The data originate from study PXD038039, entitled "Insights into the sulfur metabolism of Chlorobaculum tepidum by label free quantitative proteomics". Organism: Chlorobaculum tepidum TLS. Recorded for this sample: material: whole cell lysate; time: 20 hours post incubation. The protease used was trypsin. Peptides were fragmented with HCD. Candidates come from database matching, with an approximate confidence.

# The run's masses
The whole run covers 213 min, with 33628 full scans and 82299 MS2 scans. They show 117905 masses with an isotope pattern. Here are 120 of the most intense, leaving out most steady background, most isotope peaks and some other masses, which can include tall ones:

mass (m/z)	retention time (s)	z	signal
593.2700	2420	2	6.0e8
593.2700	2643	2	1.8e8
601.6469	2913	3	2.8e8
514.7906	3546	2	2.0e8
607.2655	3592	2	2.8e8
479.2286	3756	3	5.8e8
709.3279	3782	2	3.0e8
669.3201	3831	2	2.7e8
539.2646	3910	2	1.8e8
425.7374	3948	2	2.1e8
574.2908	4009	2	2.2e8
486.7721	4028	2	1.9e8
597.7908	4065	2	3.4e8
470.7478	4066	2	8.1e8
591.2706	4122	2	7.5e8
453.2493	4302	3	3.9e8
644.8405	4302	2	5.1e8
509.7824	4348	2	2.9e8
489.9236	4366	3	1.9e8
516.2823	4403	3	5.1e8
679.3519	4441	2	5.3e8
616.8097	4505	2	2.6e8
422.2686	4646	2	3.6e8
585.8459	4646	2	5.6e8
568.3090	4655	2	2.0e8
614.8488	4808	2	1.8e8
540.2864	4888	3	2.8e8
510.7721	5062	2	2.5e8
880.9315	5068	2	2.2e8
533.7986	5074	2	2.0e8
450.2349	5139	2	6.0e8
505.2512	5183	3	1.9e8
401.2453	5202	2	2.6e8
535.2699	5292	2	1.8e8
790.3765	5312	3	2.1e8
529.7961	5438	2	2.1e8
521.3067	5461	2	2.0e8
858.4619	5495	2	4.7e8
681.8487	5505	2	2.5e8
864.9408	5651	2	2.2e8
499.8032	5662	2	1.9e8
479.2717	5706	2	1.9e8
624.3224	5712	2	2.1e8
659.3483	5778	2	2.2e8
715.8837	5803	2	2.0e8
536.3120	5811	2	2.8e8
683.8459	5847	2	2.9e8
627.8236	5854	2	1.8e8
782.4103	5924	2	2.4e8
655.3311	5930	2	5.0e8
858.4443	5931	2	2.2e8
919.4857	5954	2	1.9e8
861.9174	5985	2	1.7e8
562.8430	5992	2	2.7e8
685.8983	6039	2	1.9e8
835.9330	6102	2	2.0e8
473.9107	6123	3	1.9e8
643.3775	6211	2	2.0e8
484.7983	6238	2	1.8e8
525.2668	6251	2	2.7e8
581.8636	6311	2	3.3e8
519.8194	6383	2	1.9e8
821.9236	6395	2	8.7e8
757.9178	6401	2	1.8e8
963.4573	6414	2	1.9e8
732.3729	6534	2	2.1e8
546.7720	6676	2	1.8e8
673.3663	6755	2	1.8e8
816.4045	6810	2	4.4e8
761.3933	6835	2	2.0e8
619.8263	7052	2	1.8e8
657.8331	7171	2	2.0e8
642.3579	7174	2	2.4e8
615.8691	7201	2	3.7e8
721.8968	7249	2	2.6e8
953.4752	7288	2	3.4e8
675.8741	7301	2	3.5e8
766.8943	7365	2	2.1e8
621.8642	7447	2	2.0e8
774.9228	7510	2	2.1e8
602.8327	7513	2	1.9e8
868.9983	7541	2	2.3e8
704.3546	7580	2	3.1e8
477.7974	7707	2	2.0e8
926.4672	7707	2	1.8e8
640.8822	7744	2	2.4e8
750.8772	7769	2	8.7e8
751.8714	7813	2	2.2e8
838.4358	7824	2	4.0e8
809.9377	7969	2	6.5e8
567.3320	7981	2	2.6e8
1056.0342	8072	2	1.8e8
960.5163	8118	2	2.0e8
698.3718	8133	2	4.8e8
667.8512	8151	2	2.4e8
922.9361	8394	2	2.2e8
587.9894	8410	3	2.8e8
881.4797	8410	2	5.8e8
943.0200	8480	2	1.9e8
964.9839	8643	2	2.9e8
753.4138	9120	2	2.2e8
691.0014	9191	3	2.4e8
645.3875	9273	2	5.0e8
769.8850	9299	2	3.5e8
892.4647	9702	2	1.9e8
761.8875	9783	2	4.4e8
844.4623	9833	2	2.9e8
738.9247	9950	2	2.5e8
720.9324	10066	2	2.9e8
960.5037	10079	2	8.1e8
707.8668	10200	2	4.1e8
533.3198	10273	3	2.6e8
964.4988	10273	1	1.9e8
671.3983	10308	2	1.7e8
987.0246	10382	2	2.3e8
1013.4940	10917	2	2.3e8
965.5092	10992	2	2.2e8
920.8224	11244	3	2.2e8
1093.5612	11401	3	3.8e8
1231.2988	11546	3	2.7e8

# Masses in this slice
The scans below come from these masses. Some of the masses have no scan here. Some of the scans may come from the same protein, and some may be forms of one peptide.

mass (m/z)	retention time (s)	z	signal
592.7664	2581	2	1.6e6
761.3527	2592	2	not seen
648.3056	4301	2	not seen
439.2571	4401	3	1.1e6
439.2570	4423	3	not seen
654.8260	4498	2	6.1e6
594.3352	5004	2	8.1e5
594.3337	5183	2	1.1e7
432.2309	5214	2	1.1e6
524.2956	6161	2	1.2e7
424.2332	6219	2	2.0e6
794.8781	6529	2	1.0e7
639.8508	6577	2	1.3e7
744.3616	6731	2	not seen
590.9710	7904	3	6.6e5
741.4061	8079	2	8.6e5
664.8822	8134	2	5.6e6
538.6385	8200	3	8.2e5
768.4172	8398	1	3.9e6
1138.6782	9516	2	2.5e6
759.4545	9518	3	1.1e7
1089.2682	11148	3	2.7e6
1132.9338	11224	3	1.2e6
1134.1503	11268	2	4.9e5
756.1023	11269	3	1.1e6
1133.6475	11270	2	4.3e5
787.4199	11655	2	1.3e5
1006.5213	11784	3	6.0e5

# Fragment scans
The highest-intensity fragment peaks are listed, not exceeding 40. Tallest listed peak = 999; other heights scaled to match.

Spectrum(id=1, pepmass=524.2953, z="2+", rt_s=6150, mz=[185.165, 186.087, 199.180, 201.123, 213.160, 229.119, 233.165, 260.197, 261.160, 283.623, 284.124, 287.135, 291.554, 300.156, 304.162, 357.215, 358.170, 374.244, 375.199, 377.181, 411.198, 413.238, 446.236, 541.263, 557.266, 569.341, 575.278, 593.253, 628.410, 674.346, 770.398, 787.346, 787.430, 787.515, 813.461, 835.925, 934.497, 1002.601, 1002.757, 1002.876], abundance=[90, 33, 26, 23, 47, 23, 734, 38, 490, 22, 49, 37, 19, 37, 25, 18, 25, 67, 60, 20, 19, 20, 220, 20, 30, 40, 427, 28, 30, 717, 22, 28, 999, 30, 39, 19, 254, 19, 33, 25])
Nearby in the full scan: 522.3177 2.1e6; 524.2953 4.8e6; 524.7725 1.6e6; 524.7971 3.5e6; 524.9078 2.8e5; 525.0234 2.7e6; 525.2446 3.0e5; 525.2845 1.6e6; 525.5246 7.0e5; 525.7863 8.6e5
Peptide call: IFIVEAAER
Probability: 99%
Peak labels:
ion	m/z
y7	787.430
a2	233.165
y6	674.346
b2	261.160
y5	575.278
y8	934.497
y4	446.236
int. IV-CO	185.165
b3	374.244
y3	375.199
int. IV	213.160
y2-NH3	287.135
int. VEA	300.156
y5-H2O	557.266
y3-NH3	358.170
y2	304.162
int. VE	229.119
int. VE-CO	201.123
y7-NH3	770.398
int. IVEA	413.238

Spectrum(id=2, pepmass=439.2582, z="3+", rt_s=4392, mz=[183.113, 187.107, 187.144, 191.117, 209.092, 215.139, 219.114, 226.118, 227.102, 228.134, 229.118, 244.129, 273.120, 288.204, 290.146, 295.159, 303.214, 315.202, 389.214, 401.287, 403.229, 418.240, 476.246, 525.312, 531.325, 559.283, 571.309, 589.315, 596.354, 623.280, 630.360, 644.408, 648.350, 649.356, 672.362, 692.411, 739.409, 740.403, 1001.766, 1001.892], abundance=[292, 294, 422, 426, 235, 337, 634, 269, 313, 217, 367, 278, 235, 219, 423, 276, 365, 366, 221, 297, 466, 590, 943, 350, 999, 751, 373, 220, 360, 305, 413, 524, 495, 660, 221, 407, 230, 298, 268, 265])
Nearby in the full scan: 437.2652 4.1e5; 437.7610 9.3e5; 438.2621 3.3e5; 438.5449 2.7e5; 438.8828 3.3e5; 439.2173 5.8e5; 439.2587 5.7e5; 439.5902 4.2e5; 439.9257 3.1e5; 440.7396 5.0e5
Peptide call: KDVEVTLIDRK
Probability: 99%
Peak labels:
ion	m/z
y4	531.325
y3	418.240
y5	644.408
b5	571.309
a3	315.202
y2	303.214
b2-NH3	227.102
b2	244.129
b2-H2O	226.118
b6	672.362

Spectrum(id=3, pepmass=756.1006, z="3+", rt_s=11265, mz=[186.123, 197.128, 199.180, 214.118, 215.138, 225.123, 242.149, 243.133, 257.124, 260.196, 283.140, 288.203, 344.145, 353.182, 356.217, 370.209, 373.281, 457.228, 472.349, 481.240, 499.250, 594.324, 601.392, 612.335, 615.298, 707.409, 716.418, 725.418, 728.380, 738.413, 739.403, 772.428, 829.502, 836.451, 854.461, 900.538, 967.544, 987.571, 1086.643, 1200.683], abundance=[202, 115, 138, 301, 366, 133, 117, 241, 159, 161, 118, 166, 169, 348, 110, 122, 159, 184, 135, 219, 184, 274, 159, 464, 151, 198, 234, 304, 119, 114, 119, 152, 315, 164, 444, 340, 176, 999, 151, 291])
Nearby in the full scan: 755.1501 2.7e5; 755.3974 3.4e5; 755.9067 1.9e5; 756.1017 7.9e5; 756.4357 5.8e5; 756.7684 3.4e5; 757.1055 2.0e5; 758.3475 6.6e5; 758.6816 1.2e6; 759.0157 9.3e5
Peptide call: EIQQLIEIVNVSALDEVIIK
Probability: 99%
Peak labels:
ion	m/z
y9	987.571
b5	612.335
b7	854.461
a2	215.138
b3-H2O	353.182
y8	900.538
y7	829.502
b6	725.418
int. VN	214.118
y11	1200.683
b5-H2O	594.324
b2	243.133
y6	716.418
b4-H2O	481.240
int. VN-CO	186.123
b6-H2O	707.409
int. LDEV	457.228
b4	499.250
b8	967.544
int. DEV	344.145
b7-H2O	836.451
y2	260.196
int. QQ	257.124
y5	601.392
y3	373.281
y10	1086.643
y4	472.349
b2-H2O	225.123
int. IQQ	370.209
int. IQ	242.149
int. LIE	356.217

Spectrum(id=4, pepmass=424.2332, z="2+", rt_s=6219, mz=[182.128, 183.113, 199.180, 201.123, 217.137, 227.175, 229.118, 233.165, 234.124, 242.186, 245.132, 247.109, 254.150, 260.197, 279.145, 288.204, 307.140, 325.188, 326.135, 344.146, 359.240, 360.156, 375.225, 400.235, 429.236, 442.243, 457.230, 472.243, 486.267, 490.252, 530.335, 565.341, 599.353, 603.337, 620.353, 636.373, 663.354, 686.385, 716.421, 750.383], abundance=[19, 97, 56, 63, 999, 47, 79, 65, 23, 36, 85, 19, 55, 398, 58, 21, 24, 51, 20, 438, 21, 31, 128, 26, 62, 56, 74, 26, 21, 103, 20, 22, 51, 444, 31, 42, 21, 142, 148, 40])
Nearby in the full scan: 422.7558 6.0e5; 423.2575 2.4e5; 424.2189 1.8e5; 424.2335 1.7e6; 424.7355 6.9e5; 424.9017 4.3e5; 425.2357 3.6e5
Peptide call: MILDDLK
Probability: 99%
Peak labels:
ion	m/z
a2	217.137
y5	603.337
int. LDD	344.146
y2	260.197
y6	716.421
y3	375.225
y4	490.252
b2	245.132
int. LD	229.118
int. ILDD	457.230
int. LD-CO	201.123
int. IL-CO	199.180
int. IL	227.175
y2-H2O	242.186
y4-H2O	472.243

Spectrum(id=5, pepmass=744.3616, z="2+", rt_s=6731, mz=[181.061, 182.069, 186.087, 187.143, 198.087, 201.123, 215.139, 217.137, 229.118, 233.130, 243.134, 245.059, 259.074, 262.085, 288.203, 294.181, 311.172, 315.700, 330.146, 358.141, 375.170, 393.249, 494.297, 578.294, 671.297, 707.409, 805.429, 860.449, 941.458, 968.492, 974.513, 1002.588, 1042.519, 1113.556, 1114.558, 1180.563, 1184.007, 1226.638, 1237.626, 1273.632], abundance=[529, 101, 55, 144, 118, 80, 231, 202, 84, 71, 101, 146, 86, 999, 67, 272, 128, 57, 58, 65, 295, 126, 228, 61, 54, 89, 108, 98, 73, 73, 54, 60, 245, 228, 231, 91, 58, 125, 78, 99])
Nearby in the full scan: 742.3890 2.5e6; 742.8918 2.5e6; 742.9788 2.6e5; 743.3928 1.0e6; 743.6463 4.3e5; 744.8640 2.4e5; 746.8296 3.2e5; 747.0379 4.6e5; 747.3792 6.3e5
Peptide call: NM[+15.9949]LAGYDNVTVFK
Probability: 99%
Peak labels:
ion	m/z
b2	262.085
b3	375.170
y2	294.181
y9	1042.519
y10 13C	1114.558
y4	494.297
y10	1113.556
b2-NH3	245.059
b3-CH4SO	311.172
y3	393.249
y11	1226.638
b2-CH4SO	198.087
y6	707.409
int. VT	201.123
b3-NH3	358.141

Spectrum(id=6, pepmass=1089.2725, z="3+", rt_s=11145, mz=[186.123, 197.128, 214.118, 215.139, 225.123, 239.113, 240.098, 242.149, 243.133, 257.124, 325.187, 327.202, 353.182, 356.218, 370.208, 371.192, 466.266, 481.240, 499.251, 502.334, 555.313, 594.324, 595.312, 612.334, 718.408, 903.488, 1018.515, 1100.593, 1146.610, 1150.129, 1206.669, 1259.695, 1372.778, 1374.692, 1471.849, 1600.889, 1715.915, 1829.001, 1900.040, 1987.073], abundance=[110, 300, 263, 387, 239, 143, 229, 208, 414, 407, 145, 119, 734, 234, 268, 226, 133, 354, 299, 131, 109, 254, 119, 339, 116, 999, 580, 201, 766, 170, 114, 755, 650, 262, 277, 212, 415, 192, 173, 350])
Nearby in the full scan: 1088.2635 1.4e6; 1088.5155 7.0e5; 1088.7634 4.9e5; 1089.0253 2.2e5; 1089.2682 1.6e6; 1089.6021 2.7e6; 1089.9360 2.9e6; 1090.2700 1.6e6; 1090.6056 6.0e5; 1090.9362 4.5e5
Compared with scan 3, the neutral mass is about 999.52 Da heavier. The peaks in common include that scan's b2, b4 and b5. Shifted by that mass: scan 3's y2 to 1259.695 (y11 here), y3 to 1372.778 (y12 here), y4 to 1471.849 (y13 here), y5 to 1600.889 (y14 here), y6 to 1715.915 (y15 here).
Peptide call: EIQQLIEIVNVSALDEVIIKDGQSEITLR
Probability: 99%
Peak labels:
ion	m/z
y8	903.488
y10	1146.610
y11	1259.695
b3-H2O	353.182
y12	1372.778
y9	1018.515
y15	1715.915
b2	243.133
int. QQ	257.124
a2	215.139
b4-H2O	481.240
y18	1987.073
b5	612.334
b4	499.251
y13	1471.849
int. IQQ	370.208
int. VN	214.118
b5-H2O	594.324
b2-H2O	225.123
int. LIE	356.218
b3	371.192
y14	1600.889
int. IQ	242.149
y20^2	1100.593
y16	1829.001
y17	1900.040
y21^2	1150.129
y4	502.334
int. IVN	327.202
b5-NH3	595.312
y6	718.408
y22^2	1206.669
y3-H2O^2	186.123

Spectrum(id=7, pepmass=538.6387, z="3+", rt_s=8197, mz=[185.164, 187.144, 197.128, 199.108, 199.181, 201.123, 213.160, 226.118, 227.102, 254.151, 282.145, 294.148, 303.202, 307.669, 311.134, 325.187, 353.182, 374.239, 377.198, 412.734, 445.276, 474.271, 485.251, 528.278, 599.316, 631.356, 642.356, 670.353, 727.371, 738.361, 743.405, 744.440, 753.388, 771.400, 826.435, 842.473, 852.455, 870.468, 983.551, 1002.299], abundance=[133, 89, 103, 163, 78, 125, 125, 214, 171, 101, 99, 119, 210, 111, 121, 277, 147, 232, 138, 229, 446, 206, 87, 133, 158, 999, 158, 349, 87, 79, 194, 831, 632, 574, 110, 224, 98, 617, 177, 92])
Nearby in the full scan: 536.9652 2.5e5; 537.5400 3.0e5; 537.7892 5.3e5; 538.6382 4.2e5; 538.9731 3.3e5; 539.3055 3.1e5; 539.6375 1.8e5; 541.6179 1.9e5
Peptide call: ERIEAATVLWAAGVK
Probability: 99%
Peak labels:
ion	m/z
y6	631.356
y7	744.440
b7-H2O	753.388
b8	870.468
b7	771.400
y5	445.276
b6	670.353
y4	374.239
a8	842.473
y3	303.202
a7	743.405
b9	983.551
b5	599.316
a6	642.356
b7-H2O^2	377.198
int. VL-CO	185.164
b4	528.278
int. TV	201.123
int. VL	213.160
y6-NH3^2	307.669
b8-H2O	852.455

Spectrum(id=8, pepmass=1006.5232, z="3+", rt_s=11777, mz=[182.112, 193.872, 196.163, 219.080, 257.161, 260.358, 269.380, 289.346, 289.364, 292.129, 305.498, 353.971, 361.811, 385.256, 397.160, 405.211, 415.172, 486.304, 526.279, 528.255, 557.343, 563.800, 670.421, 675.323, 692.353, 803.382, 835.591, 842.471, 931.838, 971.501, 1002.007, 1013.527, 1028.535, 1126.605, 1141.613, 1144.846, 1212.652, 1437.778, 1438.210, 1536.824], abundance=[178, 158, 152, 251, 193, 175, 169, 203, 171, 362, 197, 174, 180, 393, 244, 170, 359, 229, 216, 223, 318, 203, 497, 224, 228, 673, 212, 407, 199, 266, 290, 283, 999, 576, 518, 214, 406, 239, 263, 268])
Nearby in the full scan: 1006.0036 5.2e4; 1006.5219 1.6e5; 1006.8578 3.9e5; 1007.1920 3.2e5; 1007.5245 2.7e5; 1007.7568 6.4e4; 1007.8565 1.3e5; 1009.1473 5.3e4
Peptide call: NYHLFQPLLYQVAM[+15.9949]AALGEGDIATPLR
Probability: 99%
Peak labels:
ion	m/z
y10	1028.535
b6	803.382
b9	1126.605
y11	1141.613
y6	670.421
y8	842.471
y12	1212.652
y3	385.256
int. YQ	292.129
b3	415.172
y5	557.343
b8	1013.527
y16-CH4SO	1536.824
y9	971.501
int. AM[+15.9949]	219.080
b3-H2O	397.160
y4	486.304
b5	675.323
b4	528.255
int. HLFQ	526.279
b9^2	563.800
int. LYQ	405.211

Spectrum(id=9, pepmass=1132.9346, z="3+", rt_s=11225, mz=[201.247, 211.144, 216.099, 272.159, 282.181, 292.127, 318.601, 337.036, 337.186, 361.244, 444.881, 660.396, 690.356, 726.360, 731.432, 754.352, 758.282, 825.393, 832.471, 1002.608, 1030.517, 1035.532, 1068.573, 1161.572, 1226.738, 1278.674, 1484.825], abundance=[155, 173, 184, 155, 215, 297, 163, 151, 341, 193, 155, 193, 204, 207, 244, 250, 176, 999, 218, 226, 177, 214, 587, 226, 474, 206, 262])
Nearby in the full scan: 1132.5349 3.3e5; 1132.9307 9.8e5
Peptide call: unknown
Seems to contain ions of: HIM[+15.9949]ENIAPLGSVYQAGTLSGNPLALTAGLETLK (3+, m/z 1132.60): y3 361.244, y6 660.396, y7 731.432, b6 754.352, b7 825.393, b9 1035.532, y12 1226.738, y15 1484.825

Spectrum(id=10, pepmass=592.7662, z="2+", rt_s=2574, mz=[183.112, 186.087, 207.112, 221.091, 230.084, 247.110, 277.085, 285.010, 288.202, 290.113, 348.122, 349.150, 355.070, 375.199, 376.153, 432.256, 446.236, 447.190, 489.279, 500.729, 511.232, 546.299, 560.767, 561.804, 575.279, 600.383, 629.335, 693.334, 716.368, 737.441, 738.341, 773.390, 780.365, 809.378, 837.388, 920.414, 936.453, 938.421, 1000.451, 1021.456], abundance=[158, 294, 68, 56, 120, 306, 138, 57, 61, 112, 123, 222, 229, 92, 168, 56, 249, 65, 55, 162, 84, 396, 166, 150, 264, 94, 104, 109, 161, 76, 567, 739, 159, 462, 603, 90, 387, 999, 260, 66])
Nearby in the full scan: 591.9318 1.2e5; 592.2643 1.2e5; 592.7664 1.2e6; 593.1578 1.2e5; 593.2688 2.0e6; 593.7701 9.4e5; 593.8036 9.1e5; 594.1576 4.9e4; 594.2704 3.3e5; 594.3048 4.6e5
Peptide call: VM[+15.9949]EAYEAAER
Probability: 99%
Peak labels:
ion	m/z
y8	938.421
y6	738.341
y7	809.378
b2	247.110
y5	575.279
y4	446.236
b3	376.153
p-CH4SO^2	560.767
b2-CH4SO	183.112
int. M[+15.9949]EA	348.122
y3	375.199
y8-H2O	920.414
y9-CH4SO	1021.456
b4	447.190
Probable co-eluting peptide: NAYGSM[+15.9949]GGGSLR (2+, m/z 593.27): b2 186.087, y2 288.202, b3 349.150, y4 432.256, y5 489.279, y6 546.299, y7 693.334, y8 780.365, y9 837.388, y10 1000.451

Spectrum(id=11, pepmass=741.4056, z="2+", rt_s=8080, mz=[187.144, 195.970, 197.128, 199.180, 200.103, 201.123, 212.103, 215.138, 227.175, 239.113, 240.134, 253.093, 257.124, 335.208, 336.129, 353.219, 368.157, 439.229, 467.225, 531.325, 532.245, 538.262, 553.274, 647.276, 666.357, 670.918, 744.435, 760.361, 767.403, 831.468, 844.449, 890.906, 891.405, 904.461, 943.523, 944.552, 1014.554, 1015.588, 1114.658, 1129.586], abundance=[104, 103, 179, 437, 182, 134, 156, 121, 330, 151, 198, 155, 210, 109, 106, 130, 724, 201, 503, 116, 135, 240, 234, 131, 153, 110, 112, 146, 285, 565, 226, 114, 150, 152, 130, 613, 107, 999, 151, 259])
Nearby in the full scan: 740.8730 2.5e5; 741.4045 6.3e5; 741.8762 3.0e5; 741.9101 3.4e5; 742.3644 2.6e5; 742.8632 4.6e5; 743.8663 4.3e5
Peptide call: [-17.0265]-QKIDAVVDVLNER
Probability: 90%
Peak labels:
ion	m/z
y10	1129.586
y7	844.449
b2	240.134
b3	353.219
y8	943.523
b3-H2O	335.208
y9	1014.554

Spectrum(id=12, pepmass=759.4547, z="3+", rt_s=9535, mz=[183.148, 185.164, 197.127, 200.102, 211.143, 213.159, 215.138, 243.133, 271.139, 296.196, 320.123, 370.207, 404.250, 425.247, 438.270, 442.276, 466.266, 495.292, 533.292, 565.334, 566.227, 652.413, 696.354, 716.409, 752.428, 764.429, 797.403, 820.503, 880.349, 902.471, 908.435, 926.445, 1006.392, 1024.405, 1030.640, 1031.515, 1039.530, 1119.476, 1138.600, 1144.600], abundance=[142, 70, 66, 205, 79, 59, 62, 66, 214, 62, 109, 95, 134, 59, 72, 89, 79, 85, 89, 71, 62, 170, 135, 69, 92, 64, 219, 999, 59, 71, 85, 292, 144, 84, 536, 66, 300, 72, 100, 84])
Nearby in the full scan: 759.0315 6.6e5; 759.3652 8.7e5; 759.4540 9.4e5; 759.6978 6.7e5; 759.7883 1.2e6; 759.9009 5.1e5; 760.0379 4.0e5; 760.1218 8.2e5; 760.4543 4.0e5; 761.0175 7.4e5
Peptide call: AQAVLPTAPVVAQPIPAPLPAVR
Probability: 90%
Peak labels:
ion	m/z
y8	820.503
y10	1030.640
b3	271.139
b2	200.102
y6	652.413
int. LP-CO	183.148
b4	370.207
b8	752.428
y4	442.276
int. PVVAQ	495.292
int. LP	211.143
b5-NH3	466.266
int. PTAPVV	565.334
int. VL-CO	185.164
int. PV	197.127
int. PVV	296.196
y4-NH3	425.247
int. VL	213.159

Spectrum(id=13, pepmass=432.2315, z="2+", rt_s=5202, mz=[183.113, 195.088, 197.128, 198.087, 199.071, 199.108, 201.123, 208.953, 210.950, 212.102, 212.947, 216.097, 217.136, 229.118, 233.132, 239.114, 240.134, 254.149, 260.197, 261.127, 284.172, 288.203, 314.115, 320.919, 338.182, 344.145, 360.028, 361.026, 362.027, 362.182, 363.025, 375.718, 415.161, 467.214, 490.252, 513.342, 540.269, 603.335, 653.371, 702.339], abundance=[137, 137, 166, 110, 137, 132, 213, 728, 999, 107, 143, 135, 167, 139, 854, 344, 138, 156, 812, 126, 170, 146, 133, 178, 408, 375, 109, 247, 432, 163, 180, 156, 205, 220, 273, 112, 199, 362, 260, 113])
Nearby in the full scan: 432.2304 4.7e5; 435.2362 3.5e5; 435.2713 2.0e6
Compared with scan 4, the neutral mass is about 16.00 Da heavier. Recurring here: scan 4's y2, y4 and y5. Moved by the same mass: that scan's b2 to 261.127.
Peptide call: M[+15.9949]ILDDLK
Probability: 98%
Peak labels:
ion	m/z
a2	233.132
y2	260.197
int. LDD	344.145
y5	603.335
y4	490.252
b5-CH4SO	540.269
b2-CH4SO	197.128
b2	261.127

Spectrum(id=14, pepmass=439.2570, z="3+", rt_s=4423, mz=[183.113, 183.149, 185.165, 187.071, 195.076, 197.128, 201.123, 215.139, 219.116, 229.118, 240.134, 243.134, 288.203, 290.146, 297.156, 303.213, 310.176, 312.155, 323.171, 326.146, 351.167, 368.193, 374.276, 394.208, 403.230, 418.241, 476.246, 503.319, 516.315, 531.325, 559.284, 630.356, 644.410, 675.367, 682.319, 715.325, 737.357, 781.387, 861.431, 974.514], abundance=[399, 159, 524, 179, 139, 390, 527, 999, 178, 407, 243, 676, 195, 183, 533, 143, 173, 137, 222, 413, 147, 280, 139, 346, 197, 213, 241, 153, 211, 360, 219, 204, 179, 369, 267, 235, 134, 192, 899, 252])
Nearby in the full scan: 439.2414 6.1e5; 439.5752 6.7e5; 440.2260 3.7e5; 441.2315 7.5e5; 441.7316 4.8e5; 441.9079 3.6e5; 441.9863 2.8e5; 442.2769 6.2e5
Same precursor as scan 2. Shared peaks include scan 2's y2, y3, y4 and y5.
Peptide call: KDVEVTLIDRK
Probability: 90%
Peak labels:
ion	m/z
y4	531.325
y3	418.241
y5	644.410
y2	303.213
Probable co-eluting peptide: LEVLGEGDEKVK (3+, m/z 439.24): b2 243.134, y3 374.276, y4 503.319, y6 675.367, y8 861.431, y9 974.514

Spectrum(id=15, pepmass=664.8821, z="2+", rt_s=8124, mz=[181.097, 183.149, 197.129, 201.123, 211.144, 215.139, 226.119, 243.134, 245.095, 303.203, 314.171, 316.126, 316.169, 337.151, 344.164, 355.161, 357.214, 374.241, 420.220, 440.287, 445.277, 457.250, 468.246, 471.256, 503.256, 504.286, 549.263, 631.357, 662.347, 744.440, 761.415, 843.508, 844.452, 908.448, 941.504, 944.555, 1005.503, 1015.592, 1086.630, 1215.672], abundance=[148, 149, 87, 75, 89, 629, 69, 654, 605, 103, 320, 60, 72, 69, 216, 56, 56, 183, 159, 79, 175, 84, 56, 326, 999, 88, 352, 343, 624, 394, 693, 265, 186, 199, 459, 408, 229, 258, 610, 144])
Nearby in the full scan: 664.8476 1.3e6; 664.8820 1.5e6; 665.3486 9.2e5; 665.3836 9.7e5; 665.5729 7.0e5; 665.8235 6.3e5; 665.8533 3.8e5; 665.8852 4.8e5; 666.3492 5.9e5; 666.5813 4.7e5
Compared with scan 7, this peptide measures about 285.14 Da lighter. Recurring here: that scan's y3, y4, y5, y6 and y7. Moved by the same mass: scan 7's b4 to 243.134 (b2 here), b5 to 314.171 (b3 here).
Peptide call: IEAATVLWAAGVK
Probability: 99%
Peak labels:
ion	m/z
b2	243.134
a2	215.139
y11	1086.630
y9	944.555
y7	744.440
y6	631.357
b3	314.171
y8	843.508
y10	1015.592
y4	374.241
y5	445.277
y12	1215.672
y3	303.203
int. TV	201.123
y4-NH3	357.214
b5-H2O	468.246

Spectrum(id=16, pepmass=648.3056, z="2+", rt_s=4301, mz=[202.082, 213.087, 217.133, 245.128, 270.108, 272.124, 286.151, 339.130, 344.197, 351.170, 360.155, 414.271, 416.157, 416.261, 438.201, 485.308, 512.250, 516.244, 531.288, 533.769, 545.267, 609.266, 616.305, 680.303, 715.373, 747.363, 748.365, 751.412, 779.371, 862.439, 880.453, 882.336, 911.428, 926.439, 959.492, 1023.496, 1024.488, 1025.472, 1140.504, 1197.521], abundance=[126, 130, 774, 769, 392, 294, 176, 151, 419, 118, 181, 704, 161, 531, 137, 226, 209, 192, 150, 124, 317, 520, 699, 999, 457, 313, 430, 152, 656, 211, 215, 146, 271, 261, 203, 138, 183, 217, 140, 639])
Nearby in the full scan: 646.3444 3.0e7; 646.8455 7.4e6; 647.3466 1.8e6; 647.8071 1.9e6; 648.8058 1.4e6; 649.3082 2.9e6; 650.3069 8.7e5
Peptide call: NDWEEHAPGLK
Probability: 95%
Peak labels:
ion	m/z
y4	414.271
y5	485.308
y8	880.453
y8-H2O	862.439
b3	416.157
y7	751.412
b7	882.336
a2	202.082
y9^2	533.769
Probable co-eluting peptide: VGDPFVAGNSM[+15.9949]GK (2+, m/z 647.81): b3 272.124, y3 351.170, y4 438.201, b5 516.244, y6 609.266, y7 680.303, y8 779.371, y9 926.439, y10 1023.496

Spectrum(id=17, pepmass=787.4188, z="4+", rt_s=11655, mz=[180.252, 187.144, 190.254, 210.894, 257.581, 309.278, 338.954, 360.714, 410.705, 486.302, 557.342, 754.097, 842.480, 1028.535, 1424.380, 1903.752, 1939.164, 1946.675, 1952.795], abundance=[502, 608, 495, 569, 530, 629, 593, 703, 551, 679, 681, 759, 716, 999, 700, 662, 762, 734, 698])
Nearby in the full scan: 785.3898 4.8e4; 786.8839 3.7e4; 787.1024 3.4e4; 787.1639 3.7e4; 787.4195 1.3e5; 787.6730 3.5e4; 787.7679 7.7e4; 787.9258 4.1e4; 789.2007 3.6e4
Peptide call: KNYHLFQPLLYQVAM[+15.9949]AALGEGDIATPLR with an M+1 precursor
Probability: 55%
Peak labels:
ion	m/z
b8	1028.535
y8	842.480
y5	557.342
y4	486.302

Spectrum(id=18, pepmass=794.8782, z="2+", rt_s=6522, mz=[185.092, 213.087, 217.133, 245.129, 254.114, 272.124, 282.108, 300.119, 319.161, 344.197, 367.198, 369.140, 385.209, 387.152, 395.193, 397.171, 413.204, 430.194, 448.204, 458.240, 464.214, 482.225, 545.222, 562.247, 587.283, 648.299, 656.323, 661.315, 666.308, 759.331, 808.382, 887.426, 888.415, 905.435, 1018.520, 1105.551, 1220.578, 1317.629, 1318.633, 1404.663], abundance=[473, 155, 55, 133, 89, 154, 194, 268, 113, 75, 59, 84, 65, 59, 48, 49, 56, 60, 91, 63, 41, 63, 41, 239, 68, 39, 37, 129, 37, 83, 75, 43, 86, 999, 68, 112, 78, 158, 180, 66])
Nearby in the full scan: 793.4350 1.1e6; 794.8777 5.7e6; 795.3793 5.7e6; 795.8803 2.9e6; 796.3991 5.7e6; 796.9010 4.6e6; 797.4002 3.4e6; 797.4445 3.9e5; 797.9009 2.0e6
Peptide call: SPSPDSLPFVNEGDK
Probability: 99%
Peak labels:
ion	m/z
y8	905.435
b2	185.092
int. SPD	300.119
y5	562.247
int. SPD-H2O	282.108
y12 13C	1318.633
y12	1317.629
int. PD	213.087
b3	272.124
int. PF	245.129
y6	661.315
y3	319.161
y10	1105.551
y4	448.204
b3-H2O	254.114
y8-NH3	888.415
y11	1220.578
int. PFV	344.197
y7	808.382
int. PFVNE	587.283
y9	1018.520
y13	1404.663
int. PFVN	458.240
y4-H2O	430.194
int. SPDS	387.152
int. PDSL	413.204
int. PF-CO	217.133
int. PSPD	397.171
y8-H2O	887.426
y5-NH3	545.222
b7-H2O	666.308

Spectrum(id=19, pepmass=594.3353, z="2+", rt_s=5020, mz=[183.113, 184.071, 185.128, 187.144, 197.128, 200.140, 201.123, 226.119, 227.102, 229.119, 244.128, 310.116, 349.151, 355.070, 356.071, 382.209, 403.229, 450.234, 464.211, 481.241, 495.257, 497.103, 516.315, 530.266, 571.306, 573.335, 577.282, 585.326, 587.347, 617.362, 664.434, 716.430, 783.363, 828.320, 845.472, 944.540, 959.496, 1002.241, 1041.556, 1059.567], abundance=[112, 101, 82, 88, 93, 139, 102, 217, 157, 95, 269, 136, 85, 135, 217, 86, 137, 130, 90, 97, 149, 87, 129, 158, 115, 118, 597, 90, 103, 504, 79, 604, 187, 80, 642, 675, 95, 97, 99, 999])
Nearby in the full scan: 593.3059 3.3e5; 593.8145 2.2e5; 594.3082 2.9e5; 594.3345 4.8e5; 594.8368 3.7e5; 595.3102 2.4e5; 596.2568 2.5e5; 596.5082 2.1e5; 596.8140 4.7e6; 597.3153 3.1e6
Compared with scan 2, this peptide measures about 128.10 Da lighter. The peaks in common include that scan's b2 and b5. Shifted by that mass: that scan's y4 to 403.229 (y3 here), y5 to 516.315 (y4 here).
Peptide call: KDVEVTLIDR
Probability: 99%
Peak labels:
ion	m/z
y9	1059.567
y8	944.540
y7	845.472
y6	716.430
y5	617.362
b2	244.128
b2-H2O	226.119
b2-NH3	227.102
y3	403.229
y4	516.315
b5	571.306
int. VT-H2O	183.113
int. VT	201.123
y9-H2O	1041.556
int. VE	229.119
p-H2O^2	585.326

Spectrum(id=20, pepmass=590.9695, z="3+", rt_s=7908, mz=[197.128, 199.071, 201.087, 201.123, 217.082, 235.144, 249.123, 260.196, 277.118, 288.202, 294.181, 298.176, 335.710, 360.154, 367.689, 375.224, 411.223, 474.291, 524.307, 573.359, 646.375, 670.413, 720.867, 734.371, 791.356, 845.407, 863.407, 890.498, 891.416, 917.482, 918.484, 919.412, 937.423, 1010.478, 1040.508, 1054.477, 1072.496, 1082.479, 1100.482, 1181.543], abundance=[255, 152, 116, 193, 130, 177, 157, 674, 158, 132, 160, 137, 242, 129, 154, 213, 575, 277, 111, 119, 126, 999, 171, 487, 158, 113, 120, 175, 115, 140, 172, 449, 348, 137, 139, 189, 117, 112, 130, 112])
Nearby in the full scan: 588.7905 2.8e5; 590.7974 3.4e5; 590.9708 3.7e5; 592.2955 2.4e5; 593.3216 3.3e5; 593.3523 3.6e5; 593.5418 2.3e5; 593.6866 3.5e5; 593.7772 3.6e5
Peptide call: none found

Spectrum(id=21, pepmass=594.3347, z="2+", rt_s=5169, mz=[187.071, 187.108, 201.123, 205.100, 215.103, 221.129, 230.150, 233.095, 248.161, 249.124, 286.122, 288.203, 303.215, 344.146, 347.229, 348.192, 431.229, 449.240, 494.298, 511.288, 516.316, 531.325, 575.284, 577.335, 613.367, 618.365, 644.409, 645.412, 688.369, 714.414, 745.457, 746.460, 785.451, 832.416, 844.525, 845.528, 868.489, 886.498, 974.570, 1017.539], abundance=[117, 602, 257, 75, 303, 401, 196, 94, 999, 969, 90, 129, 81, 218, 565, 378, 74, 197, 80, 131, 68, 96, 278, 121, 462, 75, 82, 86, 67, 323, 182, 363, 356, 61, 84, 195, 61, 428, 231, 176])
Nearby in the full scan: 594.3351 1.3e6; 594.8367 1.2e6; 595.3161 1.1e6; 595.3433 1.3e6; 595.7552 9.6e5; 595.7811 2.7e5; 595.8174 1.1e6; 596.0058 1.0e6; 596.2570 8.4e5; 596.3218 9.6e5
Relative to scan 14, this peptide measures about 128.09 Da lighter. Recurring here: that scan's y2, y4 and y5.
Peptide call: DVEVTLIDRK
Probability: 99%
Peak labels:
ion	m/z
a2	187.108
b2	215.103
b3	344.146
y6	745.457
y4	531.325
y7	844.525
y5	644.409
y2	303.215
Probable co-eluting peptide: ATMTATPVELR (2+, m/z 595.32): y2 288.203, y4 516.316, y5 613.367, y6 714.414, y7 785.451, y8 886.498, y9 1017.539

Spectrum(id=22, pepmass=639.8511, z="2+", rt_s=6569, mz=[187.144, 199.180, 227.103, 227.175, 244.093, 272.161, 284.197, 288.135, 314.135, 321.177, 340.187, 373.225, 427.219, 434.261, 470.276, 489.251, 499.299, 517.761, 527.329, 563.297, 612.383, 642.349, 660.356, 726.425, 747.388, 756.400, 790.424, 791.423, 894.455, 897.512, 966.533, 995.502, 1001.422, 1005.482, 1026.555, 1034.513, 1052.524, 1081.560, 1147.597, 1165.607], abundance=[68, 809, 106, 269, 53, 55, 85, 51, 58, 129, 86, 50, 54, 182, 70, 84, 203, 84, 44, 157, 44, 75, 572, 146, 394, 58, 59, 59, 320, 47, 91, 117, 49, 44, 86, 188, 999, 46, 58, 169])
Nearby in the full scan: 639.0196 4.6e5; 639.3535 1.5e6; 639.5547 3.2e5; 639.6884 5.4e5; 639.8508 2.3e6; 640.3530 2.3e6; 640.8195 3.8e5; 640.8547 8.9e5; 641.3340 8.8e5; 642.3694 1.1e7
Peptide call: ILGTFSPELSSK
Probability: 99%
Peak labels:
ion	m/z
y10	1052.524
a2	199.180
y6	660.356
y7	747.388
y8	894.455
b2	227.175
y10-H2O	1034.513
y4	434.261
y11	1165.607
y5	563.297
y3	321.177
y9	995.502
int. PE	227.103
int. PEL	340.187
b3	284.197
y10-H2O^2	517.761
y9-H2O^2	489.251
y6-H2O	642.349
int. SPE	314.135
y11-H2O	1147.597
int. LGT	272.161
int. SPEL	427.219

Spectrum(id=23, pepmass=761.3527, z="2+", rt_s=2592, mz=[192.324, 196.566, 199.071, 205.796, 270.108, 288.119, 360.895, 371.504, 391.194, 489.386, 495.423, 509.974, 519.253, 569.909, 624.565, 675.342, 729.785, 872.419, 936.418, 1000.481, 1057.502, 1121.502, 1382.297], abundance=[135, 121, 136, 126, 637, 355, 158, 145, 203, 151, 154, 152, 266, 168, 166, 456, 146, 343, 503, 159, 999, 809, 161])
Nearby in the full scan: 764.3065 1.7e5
Peptide call: ASEIGQNM[+15.9949]GVQTDR
Probability: 90%
Peak labels:
ion	m/z
y10-CH4SO	1057.502
y10	1121.502
b3-H2O	270.108
y8	936.418
y6	675.342
b3	288.119
y8-CH4SO	872.419
y4	519.253
y3	391.194
y9-CH4SO	1000.481

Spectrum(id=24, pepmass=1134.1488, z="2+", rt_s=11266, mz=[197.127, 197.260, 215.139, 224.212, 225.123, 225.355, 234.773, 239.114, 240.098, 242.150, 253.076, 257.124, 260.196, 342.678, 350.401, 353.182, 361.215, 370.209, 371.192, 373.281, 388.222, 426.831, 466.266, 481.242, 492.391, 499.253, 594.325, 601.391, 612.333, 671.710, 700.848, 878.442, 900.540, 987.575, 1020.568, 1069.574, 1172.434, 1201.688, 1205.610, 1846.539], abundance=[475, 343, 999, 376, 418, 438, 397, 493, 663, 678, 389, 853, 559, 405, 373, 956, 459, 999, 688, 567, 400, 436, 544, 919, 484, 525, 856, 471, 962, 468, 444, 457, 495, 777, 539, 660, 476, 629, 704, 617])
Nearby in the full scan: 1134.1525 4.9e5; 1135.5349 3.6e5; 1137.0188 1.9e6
Peptide call: EIQQLIEIVNVSALDEVIIK with an M+1 precursor
Probability: 90%
Peak labels:
ion	m/z
int. IQQ	370.209
a2	215.139
b5	612.333
b3-H2O	353.182
b4-H2O	481.242
b5-H2O	594.325
y9	987.575
b3	371.192
y3	373.281
y2	260.196
b4	499.253
y8	900.540
y5	601.391
b2-H2O	225.123

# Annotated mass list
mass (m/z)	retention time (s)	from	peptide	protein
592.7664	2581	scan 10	VM[+15.9949]EAYEAAER	ndh
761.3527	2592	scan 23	ASEIGQNM[+15.9949]GVQTDR	ndh
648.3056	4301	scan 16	NDWEEHAPGLK	ndh
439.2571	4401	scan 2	KDVEVTLIDRK	ndh
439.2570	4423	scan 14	KDVEVTLIDRK	ndh
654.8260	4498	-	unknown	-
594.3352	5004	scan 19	KDVEVTLIDR	ndh
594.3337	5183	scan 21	DVEVTLIDRK	ndh
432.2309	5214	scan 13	M[+15.9949]ILDDLK	ndh
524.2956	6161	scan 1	IFIVEAAER	ndh
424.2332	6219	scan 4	MILDDLK	ndh
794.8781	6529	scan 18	SPSPDSLPFVNEGDK	accB
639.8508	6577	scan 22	ILGTFSPELSSK	ndh
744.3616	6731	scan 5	NM[+15.9949]LAGYDNVTVFK	ndh
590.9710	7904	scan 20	unknown	-
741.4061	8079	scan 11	[-17.0265]-QKIDAVVDVLNER	hrcA
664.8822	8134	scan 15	IEAATVLWAAGVK	ndh
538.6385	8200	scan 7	ERIEAATVLWAAGVK	ndh
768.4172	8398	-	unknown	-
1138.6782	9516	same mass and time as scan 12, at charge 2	AQAVLPTAPVVAQPIPAPLPAVR	accB
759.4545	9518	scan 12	AQAVLPTAPVVAQPIPAPLPAVR	accB
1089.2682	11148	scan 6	EIQQLIEIVNVSALDEVIIKDGQSEITLR	accB
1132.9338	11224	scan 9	unknown	-
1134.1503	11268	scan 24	EIQQLIEIVNVSALDEVIIK with an M+1 precursor	accB
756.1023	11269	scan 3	EIQQLIEIVNVSALDEVIIK	accB
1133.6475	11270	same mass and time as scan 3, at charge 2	EIQQLIEIVNVSALDEVIIK	accB
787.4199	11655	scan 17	KNYHLFQPLLYQVAM[+15.9949]AALGEGDIATPLR with an M+1 precursor (uncertain)	ndh, if the peptide is right
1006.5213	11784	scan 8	NYHLFQPLLYQVAM[+15.9949]AALGEGDIATPLR	ndh

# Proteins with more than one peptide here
- Scans 1, 2, 4, 5, 7, 8, 10, 13, 14, 15, 16, 19, 21, 22 and 23: 13 peptides of NADH:ubiquinone reductase (non-electrogenic) (ndh, Q8KFF8). These scans cover residues 25-75, 114-124, 136-145, 196-216, 247-275 and 327-333 of its 430 residues. Scan 17 may belong here too.
- Scans 3, 6, 12, 18 and 24: 4 peptides of Biotin carboxyl carrier protein of acetyl-CoA carboxylase (accB, Q8KG12). These scans cover residues 5-33, 39-61 and 94-108 of its 157 residues.